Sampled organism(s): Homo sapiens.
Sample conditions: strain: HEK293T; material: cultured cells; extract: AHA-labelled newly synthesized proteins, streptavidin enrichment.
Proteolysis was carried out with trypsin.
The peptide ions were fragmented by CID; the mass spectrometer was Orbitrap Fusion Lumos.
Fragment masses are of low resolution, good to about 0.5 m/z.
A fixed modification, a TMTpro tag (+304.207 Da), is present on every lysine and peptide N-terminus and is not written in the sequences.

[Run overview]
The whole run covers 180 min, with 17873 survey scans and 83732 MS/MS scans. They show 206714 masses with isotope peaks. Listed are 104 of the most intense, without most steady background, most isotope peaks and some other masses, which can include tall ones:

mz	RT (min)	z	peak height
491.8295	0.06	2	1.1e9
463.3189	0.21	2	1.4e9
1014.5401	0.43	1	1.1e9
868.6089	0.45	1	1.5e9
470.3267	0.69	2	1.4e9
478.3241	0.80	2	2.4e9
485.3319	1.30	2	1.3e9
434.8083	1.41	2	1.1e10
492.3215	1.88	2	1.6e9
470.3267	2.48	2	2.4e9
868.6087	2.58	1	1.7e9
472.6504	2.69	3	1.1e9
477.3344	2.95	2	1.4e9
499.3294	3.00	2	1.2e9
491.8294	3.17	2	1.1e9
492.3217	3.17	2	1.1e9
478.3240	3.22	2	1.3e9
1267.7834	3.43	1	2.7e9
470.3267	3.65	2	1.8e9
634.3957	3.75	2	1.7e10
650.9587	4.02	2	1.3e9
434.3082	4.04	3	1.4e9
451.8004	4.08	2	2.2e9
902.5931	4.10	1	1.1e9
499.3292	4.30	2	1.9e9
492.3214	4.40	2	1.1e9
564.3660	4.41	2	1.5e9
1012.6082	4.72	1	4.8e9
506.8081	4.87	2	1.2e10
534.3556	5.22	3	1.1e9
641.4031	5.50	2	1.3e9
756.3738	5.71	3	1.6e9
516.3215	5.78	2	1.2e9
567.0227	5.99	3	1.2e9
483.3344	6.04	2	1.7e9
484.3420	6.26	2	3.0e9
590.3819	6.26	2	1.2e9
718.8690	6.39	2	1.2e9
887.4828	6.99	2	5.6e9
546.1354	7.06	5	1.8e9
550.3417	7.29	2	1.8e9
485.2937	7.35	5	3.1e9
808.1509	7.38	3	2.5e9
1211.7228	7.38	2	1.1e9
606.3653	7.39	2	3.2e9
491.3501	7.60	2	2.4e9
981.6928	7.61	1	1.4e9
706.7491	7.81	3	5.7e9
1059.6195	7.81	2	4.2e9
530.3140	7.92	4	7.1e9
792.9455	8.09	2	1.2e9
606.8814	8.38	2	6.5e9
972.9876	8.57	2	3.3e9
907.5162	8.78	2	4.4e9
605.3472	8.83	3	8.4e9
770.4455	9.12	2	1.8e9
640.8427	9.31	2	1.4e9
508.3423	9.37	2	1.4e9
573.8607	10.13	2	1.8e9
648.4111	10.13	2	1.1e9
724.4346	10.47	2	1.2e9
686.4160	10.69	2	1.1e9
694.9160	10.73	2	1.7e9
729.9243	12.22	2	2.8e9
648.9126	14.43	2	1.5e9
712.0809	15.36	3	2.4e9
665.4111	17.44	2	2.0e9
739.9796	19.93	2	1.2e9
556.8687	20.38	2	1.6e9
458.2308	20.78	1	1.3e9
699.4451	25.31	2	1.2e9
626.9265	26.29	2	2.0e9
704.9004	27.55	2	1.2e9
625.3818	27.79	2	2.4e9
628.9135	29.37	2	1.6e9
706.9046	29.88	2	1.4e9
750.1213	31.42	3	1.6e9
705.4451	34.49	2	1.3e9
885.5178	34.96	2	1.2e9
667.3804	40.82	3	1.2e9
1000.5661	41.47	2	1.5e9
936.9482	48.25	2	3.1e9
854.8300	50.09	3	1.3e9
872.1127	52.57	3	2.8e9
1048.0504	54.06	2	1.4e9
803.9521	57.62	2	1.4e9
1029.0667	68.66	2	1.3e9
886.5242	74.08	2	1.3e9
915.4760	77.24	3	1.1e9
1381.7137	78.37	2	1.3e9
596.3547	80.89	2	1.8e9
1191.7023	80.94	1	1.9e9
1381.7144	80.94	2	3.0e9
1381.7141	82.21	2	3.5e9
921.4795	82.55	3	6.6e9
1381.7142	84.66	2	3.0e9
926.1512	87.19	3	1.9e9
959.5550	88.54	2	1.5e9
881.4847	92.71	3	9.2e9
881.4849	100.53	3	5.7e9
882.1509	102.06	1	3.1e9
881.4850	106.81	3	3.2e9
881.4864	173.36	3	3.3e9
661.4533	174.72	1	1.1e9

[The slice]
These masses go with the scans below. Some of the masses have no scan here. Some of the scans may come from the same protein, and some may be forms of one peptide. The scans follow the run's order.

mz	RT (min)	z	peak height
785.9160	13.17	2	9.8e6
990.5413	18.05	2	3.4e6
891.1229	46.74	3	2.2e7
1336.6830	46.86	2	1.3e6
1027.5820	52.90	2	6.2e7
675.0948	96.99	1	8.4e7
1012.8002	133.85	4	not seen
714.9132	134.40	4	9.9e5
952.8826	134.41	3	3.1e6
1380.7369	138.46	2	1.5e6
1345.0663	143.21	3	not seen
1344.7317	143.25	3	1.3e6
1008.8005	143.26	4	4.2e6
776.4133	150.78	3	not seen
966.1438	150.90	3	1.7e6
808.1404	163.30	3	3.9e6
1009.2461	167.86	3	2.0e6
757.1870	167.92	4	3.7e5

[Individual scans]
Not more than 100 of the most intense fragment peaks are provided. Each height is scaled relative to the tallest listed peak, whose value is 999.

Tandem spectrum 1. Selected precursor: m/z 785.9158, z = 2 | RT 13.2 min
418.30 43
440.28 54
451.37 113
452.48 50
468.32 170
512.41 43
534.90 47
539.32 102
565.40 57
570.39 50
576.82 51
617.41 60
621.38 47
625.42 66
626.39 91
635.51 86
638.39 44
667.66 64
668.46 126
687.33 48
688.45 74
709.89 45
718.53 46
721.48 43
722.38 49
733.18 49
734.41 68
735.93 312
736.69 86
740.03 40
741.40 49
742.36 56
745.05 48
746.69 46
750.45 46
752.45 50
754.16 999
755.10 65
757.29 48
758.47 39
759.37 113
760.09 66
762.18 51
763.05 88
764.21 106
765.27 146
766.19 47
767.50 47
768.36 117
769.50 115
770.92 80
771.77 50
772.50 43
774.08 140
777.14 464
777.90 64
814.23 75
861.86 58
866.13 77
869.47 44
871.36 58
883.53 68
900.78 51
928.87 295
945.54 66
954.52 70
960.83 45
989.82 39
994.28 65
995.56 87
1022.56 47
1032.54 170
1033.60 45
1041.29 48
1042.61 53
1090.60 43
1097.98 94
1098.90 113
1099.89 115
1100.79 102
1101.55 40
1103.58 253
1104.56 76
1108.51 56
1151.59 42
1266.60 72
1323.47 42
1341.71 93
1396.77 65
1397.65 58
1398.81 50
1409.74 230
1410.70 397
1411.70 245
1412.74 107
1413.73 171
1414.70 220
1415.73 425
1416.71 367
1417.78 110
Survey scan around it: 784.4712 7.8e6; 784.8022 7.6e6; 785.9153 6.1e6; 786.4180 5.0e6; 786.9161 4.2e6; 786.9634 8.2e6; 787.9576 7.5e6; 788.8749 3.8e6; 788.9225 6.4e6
Putative peptide: YASWAASQINR
Confidence: 99%
Other candidates: n/a
Source protein: ER membrane protein complex subunit 2 (EMC2, Q15006)
Annotation:
- 777.14: precursor-18(2+)
- 1103.58: y10
- 468.32: b1
- 1032.54: y9
- 759.37: y7
- 539.32: b2
- 626.39: b3
- 1104.56: y10 iso1
- 688.45: y6
- 954.52: b6
- 883.53: b5
- 945.54: y8
- 1396.77: b10
- 617.41: y5
- 1397.65: b10 iso1
- 742.36: y7-17
- 440.28: a1
- 741.40: y7-18
- 1033.60: y9 iso1
- 1151.59: b8-18

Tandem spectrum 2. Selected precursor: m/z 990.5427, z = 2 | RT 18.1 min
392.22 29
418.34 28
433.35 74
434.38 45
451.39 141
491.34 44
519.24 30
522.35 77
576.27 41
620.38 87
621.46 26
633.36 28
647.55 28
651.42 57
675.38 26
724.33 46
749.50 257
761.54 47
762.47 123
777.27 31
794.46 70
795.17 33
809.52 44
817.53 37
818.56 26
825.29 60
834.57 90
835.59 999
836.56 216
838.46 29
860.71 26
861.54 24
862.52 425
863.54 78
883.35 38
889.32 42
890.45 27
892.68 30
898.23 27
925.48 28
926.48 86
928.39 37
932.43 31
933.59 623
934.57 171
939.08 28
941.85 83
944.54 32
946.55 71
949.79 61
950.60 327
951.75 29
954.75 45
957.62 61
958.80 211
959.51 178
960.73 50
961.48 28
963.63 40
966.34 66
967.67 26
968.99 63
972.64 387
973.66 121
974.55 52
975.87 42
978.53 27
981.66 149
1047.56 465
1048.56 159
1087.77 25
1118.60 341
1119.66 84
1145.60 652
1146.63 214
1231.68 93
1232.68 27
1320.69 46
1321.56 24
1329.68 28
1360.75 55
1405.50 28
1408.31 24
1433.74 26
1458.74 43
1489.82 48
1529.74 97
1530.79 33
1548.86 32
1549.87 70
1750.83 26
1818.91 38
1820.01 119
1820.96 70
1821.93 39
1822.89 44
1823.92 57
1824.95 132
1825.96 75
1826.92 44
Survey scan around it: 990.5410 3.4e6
Putative peptide: SVEEIAPDPSEAK
Confidence: 99%
Other candidates: n/a
Source protein: E3 ubiquitin-protein ligase RAD18 (RAD18, Q9NS91)
Annotation:
- 835.59: y5
- 1145.60: b8
- 933.59: b6
- 1047.56: y7
- 862.52: b5
- 1118.60: y8
- 950.60: y6
- 749.50: b4
- 836.56: y5 iso1
- 1146.63: b8 iso1
- 934.57: b6 iso1
- 1048.56: y7 iso1
- 981.66: precursor-18(2+)
- 451.39: y1
- 1529.74: b12
- 1231.68: y9
- 834.57: a5
- 620.38: b3
- 1119.66: y8 iso1
- 863.54: b5 iso1
- 522.35: y2
- 433.35: y1-18
- 651.42: y3
- 1360.75: y10
- 1489.82: y11
- 491.34: b2
- 1458.74: b11
- 817.53: y5-18
- 1530.79: b12 iso1
- 932.43: y6-18
- 951.75: y6 iso1
- 392.22: b1
- 1329.68: b10
- 633.36: y3-18
- 1232.68: y9 iso1
- 621.46: b3 iso1

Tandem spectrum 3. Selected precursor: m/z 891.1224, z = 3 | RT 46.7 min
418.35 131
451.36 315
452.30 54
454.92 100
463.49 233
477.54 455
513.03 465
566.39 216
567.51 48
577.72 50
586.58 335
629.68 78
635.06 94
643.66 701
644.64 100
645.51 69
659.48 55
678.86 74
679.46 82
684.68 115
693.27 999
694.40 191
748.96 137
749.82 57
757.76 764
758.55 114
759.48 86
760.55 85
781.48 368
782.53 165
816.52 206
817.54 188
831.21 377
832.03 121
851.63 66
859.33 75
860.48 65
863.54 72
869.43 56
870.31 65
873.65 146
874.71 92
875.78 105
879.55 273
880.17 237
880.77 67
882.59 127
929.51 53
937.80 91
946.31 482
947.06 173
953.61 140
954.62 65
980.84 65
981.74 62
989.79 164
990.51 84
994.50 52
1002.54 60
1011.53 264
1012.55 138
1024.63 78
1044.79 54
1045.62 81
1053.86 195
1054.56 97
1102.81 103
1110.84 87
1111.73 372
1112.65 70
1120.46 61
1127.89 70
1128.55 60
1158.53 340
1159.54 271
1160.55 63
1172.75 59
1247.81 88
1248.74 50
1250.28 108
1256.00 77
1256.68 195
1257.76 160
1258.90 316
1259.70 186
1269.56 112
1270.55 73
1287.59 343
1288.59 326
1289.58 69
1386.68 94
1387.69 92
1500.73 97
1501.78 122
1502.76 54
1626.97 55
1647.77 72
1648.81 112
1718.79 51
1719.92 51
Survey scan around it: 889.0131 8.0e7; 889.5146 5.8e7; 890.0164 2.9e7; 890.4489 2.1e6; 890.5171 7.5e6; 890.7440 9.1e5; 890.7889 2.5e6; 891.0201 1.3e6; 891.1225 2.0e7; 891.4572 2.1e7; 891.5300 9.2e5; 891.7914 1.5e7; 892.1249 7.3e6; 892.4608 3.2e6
Putative peptide: ILNNGHAFNVEFDDSQDK
Confidence: 99%
Other candidates: n/a
Source protein: Carbonic anhydrase 2 (CA2, P00918)
Annotation:
- 693.27: b10(2+)
- 757.76: b11(2+)
- 643.66: b9(2+)
- 946.31: b14(2+)
- 513.03: b7(2+)
- 477.54: b6(2+)
- 831.21: b12(2+)
- 781.48: y4
- 1287.59: y8
- 1158.53: y7
- 586.58: b8(2+)
- 1288.59: y8 iso1
- 451.36: y1
- 879.55: b13-18(2+) or y5-17
- 1159.54: y7 iso1
- 1011.53: y6
- 566.39: y2
- 816.52: b5
- 1053.86: b16(2+)
- 782.53: y4 iso1
- 989.79: b15(2+)
- 953.61: b6
- 1012.55: y6 iso1
- 418.35: b1
- 1269.56: y8-18
- 1500.73: y10
- 1386.68: y9
- 1387.69: y9 iso1
- 1024.63: b7
- 1270.55: y8-18 iso1
- 1647.77: y11
- 954.62: b6 iso1
- 452.30: y1 iso1
- 994.50: y6-17
- 1719.92: y12 iso1
- 1718.79: y12
- 567.51: y2 iso1

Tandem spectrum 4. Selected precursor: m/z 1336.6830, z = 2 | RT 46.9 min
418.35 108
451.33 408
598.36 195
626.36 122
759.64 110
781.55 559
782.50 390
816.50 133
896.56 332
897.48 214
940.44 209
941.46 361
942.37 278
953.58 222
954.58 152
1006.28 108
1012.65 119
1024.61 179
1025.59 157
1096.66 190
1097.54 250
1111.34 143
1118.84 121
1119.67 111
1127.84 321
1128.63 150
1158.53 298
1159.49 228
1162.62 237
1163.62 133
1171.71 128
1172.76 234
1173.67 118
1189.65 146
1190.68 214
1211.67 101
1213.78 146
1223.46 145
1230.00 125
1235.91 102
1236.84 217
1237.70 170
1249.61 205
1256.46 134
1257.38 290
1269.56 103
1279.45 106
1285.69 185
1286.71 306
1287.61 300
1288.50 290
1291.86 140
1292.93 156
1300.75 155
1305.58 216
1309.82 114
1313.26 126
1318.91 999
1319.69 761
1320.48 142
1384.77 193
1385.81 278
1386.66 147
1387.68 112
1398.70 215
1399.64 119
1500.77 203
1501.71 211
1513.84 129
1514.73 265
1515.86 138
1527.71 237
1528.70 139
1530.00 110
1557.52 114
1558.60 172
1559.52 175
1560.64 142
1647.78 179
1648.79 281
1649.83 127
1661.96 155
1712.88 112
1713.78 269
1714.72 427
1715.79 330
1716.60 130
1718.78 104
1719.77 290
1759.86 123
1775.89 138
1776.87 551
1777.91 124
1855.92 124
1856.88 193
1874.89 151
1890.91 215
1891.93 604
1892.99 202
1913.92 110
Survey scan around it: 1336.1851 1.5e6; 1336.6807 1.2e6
Putative peptide: ILNNGHAFNVEFDDSQDK at M+1
Confidence: 50%
Other candidates: ILNNGHAFN(+0.98)VEFDDSQDK (40%); ILNNGHAFNVEFDDSQ(+0.98)DK (5%)
Deamidation and a 13C precursor both add about 1 Da.
Source protein: Carbonic anhydrase 2 (CA2, P00918)
Annotation (best match):
- 781.55: y4
- 451.33: y1
- 896.56: y5
- 1127.84: y17(2+)
- 1158.53: y7
- 1159.49: y7 iso1
- 953.58: b6
- 1890.91: b14
- 897.48: y5 iso1
- 1501.71: y10 iso1
- 1500.77: y10
- 1384.77: b10
- 1285.69: b9
- 1024.61: b7
- 1647.78: y11
- 954.58: b6 iso1
- 1386.66: y9
- 1775.89: b13
- 816.50: b5
- 1513.84: b11
- 1171.71: b8
- 1855.92: y13
- 1387.68: y9 iso1
- 418.35: b1
- 1718.78: y12
- 1269.56: y8-18

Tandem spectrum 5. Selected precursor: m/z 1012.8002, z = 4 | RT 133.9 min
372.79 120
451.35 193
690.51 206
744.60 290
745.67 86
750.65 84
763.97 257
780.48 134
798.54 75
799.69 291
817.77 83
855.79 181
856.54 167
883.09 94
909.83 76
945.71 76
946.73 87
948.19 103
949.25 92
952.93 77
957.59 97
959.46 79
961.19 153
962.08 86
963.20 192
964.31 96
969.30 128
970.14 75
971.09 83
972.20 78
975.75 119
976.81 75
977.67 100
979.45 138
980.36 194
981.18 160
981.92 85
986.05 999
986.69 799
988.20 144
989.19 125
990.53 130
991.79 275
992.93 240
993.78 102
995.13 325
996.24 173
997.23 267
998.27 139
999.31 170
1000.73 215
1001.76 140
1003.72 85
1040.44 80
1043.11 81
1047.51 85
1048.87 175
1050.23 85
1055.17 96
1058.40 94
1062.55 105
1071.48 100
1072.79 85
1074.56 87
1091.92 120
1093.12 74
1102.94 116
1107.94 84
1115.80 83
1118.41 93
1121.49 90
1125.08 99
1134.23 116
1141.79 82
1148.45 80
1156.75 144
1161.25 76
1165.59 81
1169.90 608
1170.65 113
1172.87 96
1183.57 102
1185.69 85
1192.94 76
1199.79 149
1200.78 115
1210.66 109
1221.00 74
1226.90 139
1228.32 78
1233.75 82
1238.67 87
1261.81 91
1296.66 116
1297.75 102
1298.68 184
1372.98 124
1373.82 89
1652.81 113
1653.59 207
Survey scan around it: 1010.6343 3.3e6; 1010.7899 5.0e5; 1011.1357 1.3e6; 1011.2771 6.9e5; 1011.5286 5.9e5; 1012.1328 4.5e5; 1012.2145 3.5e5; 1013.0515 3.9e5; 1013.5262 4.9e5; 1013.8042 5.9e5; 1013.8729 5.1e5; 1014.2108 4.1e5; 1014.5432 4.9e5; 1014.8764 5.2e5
Putative peptide: GSMVGPFQEAAFALPVSGM(+15.99)DKPVFTDPPVK
Confidence: 99%
Other candidates: n/a
Source protein: Peptidyl-prolyl cis-trans isomerase NIMA-interacting 4 (PIN4, Q9Y237)
Annotation:
- 1169.90: y16(2+)
- 744.60: y4
- 451.35: y1
- 1652.81: b26(2+)
- 1261.81: y18(2+)
- 1121.49: y15(2+)
- 745.67: y4 iso1

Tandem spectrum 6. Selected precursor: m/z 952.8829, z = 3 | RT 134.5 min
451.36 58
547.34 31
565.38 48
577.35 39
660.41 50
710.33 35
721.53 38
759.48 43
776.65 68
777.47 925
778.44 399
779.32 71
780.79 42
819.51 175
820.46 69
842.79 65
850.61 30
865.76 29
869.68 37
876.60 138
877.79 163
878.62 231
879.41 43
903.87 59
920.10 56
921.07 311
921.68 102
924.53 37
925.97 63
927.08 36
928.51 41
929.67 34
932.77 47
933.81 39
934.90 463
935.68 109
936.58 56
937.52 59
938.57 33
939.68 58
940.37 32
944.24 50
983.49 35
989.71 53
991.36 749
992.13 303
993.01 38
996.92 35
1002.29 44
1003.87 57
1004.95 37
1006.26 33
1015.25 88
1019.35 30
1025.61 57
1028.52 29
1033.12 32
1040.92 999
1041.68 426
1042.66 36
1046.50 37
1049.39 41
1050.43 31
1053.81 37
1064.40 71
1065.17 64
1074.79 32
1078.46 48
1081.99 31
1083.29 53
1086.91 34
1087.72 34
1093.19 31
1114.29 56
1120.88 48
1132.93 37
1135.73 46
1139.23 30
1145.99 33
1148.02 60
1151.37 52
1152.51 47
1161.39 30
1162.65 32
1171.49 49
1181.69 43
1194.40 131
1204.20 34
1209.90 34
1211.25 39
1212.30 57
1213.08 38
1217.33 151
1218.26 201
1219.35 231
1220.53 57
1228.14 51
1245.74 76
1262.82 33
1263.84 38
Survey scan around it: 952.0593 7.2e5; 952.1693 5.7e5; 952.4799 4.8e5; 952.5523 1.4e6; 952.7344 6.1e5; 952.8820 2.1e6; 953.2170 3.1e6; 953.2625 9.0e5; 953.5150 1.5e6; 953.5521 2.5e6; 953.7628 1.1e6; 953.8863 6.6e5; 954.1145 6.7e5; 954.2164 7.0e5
Putative peptide: TSVQVPSPANGVIEALLVPDGGK
Confidence: 90%
Other candidates: n/a
Source protein: Dihydrolipoyllysine-residue succinyltransferase component of 2-oxoglutarate dehydrogenase complex, mitochondrial (DLST, P36957)
Annotation:
- 1040.92: b18(2+)
- 777.47: y5
- 991.36: b17(2+)
- 934.90: b16(2+)
- 778.44: y5 iso1
- 819.51: b5
- 877.79: b15(2+)
- 1217.33: y22-18(2+)
- 876.60: y6
- 820.46: b5 iso1
- 451.36: y1
- 989.71: y7
- 565.38: y3

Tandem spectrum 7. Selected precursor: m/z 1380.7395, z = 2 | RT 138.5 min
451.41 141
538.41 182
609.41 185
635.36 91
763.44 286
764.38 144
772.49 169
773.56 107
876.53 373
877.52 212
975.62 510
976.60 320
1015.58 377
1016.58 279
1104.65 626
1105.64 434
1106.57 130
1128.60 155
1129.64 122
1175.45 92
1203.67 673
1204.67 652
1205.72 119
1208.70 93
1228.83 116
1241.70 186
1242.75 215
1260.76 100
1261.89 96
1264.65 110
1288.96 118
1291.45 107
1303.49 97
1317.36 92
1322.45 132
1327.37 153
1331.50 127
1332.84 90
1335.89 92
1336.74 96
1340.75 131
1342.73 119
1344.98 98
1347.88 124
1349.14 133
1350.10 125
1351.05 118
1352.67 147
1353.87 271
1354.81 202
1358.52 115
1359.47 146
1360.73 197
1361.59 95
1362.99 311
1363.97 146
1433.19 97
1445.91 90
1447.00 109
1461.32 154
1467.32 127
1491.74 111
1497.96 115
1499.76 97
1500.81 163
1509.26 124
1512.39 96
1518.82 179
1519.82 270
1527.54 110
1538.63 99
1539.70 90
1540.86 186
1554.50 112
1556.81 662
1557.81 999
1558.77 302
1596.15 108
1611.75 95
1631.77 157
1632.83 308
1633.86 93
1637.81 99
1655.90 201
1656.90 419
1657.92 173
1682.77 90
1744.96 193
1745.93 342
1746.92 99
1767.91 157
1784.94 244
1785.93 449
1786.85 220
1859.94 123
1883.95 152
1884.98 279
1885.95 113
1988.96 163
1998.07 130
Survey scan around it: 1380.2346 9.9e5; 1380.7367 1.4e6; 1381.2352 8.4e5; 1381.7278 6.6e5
Putative peptide: NSEQIVEVGEELINEYASK at M+1
Confidence: 70%
Other candidates: NSEQIVEVGEELIN(+0.98)EYASK (25%)
Deamidation and a 13C precursor both add about 1 Da.
Source protein: ER membrane protein complex subunit 2 (EMC2, Q15006)
Annotation (best match):
- 1203.67: b8
- 1556.81: y11
- 1104.65: b7
- 975.62: b6
- 1105.64: b7 iso1
- 1015.58: y6
- 876.53: b5
- 976.60: b6 iso1
- 763.44: b4
- 1016.58: y6 iso1
- 1784.94: y13
- 1242.75: b9-18
- 877.52: b5 iso1
- 1655.90: y12
- 1744.96: b13
- 1241.70: y8
- 609.41: y3
- 538.41: y2
- 1518.82: b11
- 772.49: y4
- 1500.81: b11-18
- 1767.91: y13-17
- 1631.77: b12
- 1128.60: y7
- 1883.95: y14
- 764.38: b4 iso1
- 451.41: y1
- 1129.64: y7 iso1
- 773.56: y4 iso1
- 1260.76: b9
- 1499.76: y10
- 1261.89: b9 iso1
- 635.36: b3

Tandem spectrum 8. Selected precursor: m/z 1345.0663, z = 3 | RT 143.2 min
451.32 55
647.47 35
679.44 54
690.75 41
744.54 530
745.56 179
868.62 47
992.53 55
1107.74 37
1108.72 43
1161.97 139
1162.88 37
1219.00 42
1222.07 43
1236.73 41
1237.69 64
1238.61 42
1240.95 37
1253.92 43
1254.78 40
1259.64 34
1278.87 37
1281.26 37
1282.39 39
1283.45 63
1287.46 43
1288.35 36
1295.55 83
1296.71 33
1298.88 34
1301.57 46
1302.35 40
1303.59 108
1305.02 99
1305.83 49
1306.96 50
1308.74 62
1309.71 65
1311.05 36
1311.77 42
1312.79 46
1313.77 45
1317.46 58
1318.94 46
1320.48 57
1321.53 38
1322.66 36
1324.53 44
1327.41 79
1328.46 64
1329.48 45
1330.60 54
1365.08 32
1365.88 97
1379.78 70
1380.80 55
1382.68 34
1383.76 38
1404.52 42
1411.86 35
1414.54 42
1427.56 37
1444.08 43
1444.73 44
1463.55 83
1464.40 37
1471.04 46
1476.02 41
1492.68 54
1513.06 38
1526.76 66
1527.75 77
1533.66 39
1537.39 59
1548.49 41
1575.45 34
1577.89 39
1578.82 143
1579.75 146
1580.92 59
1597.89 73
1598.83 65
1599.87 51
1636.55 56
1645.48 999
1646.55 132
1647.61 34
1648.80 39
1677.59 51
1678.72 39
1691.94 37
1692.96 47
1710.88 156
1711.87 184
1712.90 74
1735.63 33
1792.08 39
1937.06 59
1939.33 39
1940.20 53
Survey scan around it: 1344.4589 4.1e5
Putative peptide: GSMVGPFQEAAFALPVSGMDKPVFTDPPVK at M+1
Confidence: 45%
Other candidates: GSMVGPFQ(+0.98)EAAFALPVSGMDKPVFTDPPVK (15%)
Deamidation and a 13C precursor both add about 1 Da.
Source protein: Peptidyl-prolyl cis-trans isomerase NIMA-interacting 4 (PIN4, Q9Y237), if the peptide is right
Annotation (best match):
- 744.54: y4
- 1711.87: b14 iso1
- 745.56: y4 iso1
- 1710.88: b14
- 1578.82: b25-17(2+) or b25-18(2+)
- 1161.97: y16(2+)
- 1463.55: b23(2+)
- 1327.41: y19(2+)
- 1597.89: b13
- 1379.78: b11
- 1526.76: b12
- 1598.83: b13 iso1
- 1237.69: b9
- 1308.74: b10
- 451.32: y1
- 1380.80: b11 iso1
- 679.44: b4
- 1677.59: y26(2+)
- 1253.92: y18(2+)
- 1108.72: b8
- 1238.61: b9 iso1
- 1107.74: y7
- 647.47: y3

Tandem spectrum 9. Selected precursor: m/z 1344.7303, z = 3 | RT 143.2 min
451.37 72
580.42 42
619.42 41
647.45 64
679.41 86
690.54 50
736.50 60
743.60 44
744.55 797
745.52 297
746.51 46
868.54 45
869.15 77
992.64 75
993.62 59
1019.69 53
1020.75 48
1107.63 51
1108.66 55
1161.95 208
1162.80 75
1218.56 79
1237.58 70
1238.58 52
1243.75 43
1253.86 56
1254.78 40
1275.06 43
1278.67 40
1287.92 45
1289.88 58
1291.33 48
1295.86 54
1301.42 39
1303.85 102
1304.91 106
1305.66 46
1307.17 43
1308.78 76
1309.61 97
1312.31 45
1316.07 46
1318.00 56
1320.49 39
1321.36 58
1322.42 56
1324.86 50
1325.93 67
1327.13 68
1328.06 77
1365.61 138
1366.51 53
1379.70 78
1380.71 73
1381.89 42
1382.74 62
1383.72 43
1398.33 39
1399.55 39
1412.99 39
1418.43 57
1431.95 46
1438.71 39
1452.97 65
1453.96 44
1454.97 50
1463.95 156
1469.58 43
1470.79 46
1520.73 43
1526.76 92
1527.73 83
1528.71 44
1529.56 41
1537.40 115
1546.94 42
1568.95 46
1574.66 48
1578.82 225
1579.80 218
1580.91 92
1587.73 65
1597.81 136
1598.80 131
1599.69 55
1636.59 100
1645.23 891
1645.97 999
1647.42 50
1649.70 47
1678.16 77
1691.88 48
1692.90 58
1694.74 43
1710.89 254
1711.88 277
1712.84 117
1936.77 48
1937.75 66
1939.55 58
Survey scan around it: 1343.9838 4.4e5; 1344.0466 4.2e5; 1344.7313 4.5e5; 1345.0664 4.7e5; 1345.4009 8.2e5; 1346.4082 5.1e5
Compared with scan 5, this peptide measures about 16.00 Da lighter. The peaks in common include scan 5's y1 and y4. Moved by the same mass, divided by the ion's charge: that scan's b26(2+) to 1645.23, y16(2+) to 1161.95, y18(2+) to 1253.86.
Putative peptide: GSMVGPFQEAAFALPVSGMDKPVFTDPPVK
Confidence: 99%
Other candidates: n/a
Source protein: Peptidyl-prolyl cis-trans isomerase NIMA-interacting 4 (PIN4, Q9Y237)
Annotation:
- 1645.23: b26(2+)
- 744.55: y4
- 745.52: y4 iso1
- 1711.88: b14 iso1
- 1710.89: b14
- 1578.82: b25-17(2+) or b25-18(2+)
- 1161.95: y16(2+)
- 1365.61: b21(2+)
- 1597.81: b13
- 1598.80: b13 iso1
- 1303.85: y9
- 1526.76: b12
- 679.41: b4
- 1527.73: b12 iso1
- 1379.70: b11
- 1308.78: b10
- 1380.71: b11 iso1
- 451.37: y1
- 1237.58: b9
- 647.45: y3
- 736.50: b5
- 1692.90: b14-18
- 1253.86: y18(2+)
- 1108.66: b8
- 1238.58: b9 iso1
- 1107.63: y7
- 868.54: y10(2+)
- 580.42: b3
- 1398.33: y21(2+)

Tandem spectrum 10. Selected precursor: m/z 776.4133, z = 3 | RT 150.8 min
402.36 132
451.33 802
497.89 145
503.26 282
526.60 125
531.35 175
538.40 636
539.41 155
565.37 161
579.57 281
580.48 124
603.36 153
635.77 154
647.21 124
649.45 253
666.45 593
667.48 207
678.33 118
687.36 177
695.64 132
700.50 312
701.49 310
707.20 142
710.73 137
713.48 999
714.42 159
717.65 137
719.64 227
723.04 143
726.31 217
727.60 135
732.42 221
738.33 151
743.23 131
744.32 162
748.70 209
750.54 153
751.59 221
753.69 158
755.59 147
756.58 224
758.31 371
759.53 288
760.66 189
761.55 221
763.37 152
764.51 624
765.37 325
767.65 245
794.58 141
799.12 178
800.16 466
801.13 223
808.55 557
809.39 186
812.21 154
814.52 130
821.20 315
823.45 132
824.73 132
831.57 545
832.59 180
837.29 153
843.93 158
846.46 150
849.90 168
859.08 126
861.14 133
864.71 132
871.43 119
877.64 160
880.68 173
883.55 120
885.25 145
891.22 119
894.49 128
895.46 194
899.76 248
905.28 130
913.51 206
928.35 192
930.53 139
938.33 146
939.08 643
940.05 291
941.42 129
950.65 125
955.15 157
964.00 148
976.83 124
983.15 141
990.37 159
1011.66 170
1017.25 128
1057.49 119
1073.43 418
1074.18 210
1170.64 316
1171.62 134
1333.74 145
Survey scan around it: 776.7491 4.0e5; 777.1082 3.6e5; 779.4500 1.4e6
Putative peptide: no reliable match

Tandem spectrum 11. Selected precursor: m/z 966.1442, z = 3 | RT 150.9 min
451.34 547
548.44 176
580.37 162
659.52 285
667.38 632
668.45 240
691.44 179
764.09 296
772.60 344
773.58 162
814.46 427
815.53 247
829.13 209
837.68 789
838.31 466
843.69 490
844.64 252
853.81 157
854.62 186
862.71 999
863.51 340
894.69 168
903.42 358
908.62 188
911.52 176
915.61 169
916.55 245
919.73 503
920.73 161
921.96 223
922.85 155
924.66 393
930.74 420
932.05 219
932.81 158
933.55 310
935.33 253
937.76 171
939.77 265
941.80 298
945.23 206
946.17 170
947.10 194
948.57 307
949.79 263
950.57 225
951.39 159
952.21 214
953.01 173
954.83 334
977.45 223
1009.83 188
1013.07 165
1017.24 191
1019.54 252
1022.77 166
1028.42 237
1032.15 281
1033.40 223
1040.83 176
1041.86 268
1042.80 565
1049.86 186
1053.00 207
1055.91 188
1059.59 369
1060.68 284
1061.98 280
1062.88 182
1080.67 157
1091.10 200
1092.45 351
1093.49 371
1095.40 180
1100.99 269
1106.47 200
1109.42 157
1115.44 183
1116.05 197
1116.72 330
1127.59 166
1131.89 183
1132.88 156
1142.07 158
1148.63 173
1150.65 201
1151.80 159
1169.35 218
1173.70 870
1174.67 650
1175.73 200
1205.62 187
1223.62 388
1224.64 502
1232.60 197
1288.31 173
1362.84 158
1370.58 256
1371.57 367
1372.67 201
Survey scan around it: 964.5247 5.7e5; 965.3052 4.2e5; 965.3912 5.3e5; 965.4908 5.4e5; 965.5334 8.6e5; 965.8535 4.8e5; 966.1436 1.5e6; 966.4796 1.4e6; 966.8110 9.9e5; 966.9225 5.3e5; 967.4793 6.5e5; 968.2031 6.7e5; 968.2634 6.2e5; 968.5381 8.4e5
Putative peptide: QLLLASENPQQFMDYFSEEFR
Confidence: 99%
Other candidates: n/a
Source protein: DNA/RNA-binding protein KIN17 (KIN, O60870)
Annotation:
- 862.71: y13(2+)
- 1173.70: b8
- 837.68: b12(2+)
- 1174.67: b8 iso1
- 667.38: y5
- 451.34: y3
- 919.73: y14(2+)
- 843.69: b5
- 814.46: y6
- 930.74: b6
- 1223.62: y9
- 1059.59: b7
- 903.42: b13(2+)
- 1092.45: y8
- 772.60: b4
- 764.09: b11(2+)
- 659.52: b3
- 1060.68: b7 iso1
- 1370.58: y10
- 844.64: b5 iso1
- 815.53: y6 iso1
- 668.45: y5 iso1
- 977.45: y7
- 1232.60: y20(2+)
- 1288.31: b19(2+)
- 580.37: y4
- 773.58: b4 iso1

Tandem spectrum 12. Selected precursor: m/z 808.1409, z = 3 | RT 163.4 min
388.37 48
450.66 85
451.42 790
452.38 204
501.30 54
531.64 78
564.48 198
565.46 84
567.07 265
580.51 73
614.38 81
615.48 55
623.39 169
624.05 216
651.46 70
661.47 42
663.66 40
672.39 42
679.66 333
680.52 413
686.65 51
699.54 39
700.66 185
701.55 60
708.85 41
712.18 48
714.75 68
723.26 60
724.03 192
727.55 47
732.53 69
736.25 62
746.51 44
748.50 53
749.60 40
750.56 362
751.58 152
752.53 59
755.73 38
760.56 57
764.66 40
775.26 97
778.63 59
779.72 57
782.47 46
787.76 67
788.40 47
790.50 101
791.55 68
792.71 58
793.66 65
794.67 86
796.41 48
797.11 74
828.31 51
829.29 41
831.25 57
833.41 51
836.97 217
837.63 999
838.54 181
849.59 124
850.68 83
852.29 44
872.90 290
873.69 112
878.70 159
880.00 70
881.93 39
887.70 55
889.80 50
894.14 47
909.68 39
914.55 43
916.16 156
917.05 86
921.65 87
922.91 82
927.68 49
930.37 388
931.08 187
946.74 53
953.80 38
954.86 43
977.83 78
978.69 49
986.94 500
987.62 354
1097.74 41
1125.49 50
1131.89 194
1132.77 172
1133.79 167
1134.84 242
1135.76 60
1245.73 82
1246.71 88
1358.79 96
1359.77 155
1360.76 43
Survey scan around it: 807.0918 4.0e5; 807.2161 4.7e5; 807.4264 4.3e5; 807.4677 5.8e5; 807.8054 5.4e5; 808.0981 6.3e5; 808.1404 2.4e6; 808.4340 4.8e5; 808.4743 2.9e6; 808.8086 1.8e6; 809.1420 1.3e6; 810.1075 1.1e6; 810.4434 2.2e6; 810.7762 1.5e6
Putative peptide: QLEASLDALLSQVADLK
Confidence: 99%
Other candidates: n/a
Source protein: Mediator of RNA polymerase II transcription subunit 8 (MED8, Q96G25)
Annotation:
- 451.42: y1
- 986.94: b16(2+)
- 930.37: b15(2+)
- 750.56: y4
- 679.66: y3 or b10(2+)
- 872.90: b14(2+)
- 567.07: b8(2+)
- 836.97: b13(2+)
- 452.38: y1 iso1
- 564.48: y2
- 623.39: b9(2+)
- 751.58: y4 iso1
- 849.59: y5
- 1358.79: b10
- 565.46: y2 iso1
- 850.68: y5 iso1
- 1245.73: b9
- 732.53: y4-18
- 946.74: b6
- 746.51: b4
- 661.47: y3-18

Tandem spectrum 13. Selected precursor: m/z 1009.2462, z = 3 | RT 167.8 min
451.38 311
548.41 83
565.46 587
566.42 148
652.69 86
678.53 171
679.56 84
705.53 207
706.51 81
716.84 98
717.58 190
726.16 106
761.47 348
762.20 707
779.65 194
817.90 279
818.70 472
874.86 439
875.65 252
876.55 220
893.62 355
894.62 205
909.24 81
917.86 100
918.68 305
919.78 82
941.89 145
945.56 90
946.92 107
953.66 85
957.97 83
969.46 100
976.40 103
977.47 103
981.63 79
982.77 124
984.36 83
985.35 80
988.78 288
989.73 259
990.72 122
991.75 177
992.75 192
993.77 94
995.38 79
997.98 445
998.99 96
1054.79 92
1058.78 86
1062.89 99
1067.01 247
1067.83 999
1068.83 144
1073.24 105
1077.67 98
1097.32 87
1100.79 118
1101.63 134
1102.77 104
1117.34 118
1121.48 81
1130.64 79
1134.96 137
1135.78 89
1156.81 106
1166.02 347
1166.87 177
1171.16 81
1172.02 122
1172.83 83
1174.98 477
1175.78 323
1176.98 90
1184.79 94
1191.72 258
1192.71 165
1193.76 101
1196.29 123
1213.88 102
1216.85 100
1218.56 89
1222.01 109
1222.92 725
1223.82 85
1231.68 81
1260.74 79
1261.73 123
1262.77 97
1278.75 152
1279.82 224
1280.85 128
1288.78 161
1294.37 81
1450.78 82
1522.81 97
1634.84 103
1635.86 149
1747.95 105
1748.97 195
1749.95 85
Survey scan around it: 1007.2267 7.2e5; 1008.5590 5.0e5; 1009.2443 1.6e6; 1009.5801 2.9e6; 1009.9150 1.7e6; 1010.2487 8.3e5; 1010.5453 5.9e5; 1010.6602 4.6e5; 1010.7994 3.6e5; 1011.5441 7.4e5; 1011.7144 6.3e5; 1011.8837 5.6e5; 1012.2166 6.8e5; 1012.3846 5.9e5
Putative peptide: LTWPSVLDSFALLSGQLNTLNK
Confidence: 99%
Other candidates: n/a
Source protein: Mediator of RNA polymerase II transcription subunit 8 (MED8, Q96G25)
Annotation:
- 565.46: y2
- 1174.98: b19(2+)
- 874.86: b13(2+)
- 893.62: y5
- 761.47: b11(2+)
- 1166.02: b19-18(2+)
- 451.38: y1
- 988.78: b6 or y6-18
- 1191.72: y8
- 705.53: b3
- 894.62: y5 iso1
- 779.65: y4
- 678.53: y3
- 1192.71: y8 iso1
- 1278.75: y9
- 566.42: y2 iso1
- 1216.85: b8
- 679.56: y3 iso1
- 548.41: y2-17
- 1450.78: b10
- 706.51: b3 iso1
- 909.24: b14-18(2+)
- 1260.74: y9-18

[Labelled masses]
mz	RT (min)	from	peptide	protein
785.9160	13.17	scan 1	YASWAASQINR	EMC2
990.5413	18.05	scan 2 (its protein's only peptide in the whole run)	SVEEIAPDPSEAK	RAD18 (rests on one peptide)
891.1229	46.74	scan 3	ILNNGHAFNVEFDDSQDK	CA2
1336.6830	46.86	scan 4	ILNNGHAFNVEFDDSQDK at M+1 (uncertain)	CA2
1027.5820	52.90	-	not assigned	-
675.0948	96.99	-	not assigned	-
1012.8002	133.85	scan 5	GSMVGPFQEAAFALPVSGM(+15.99)DKPVFTDPPVK	PIN4
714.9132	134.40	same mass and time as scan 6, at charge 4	TSVQVPSPANGVIEALLVPDGGK	DLST
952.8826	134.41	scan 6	TSVQVPSPANGVIEALLVPDGGK	DLST
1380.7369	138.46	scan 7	NSEQIVEVGEELINEYASK at M+1 (uncertain)	EMC2
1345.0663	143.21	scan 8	GSMVGPFQEAAFALPVSGMDKPVFTDPPVK at M+1 (only a guess)	PIN4, if the peptide is right
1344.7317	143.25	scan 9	GSMVGPFQEAAFALPVSGMDKPVFTDPPVK	PIN4
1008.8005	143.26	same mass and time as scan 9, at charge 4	GSMVGPFQEAAFALPVSGMDKPVFTDPPVK	PIN4
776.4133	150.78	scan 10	not assigned	-
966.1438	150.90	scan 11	QLLLASENPQQFMDYFSEEFR	KIN
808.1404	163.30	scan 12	QLEASLDALLSQVADLK	MED8
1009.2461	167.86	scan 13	LTWPSVLDSFALLSGQLNTLNK	MED8
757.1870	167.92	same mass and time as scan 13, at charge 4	LTWPSVLDSFALLSGQLNTLNK	MED8

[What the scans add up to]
- Scans 1 and 7: 2 peptides of ER membrane protein complex subunit 2 (EMC2, Q15006). These scans cover residues 29-47 and 256-266 of its 297 residues.
- Scans 12 and 13: 2 peptides of Mediator of RNA polymerase II transcription subunit 8 (MED8, Q96G25). These scans cover residues 7-23 and 40-61 of its 268 residues.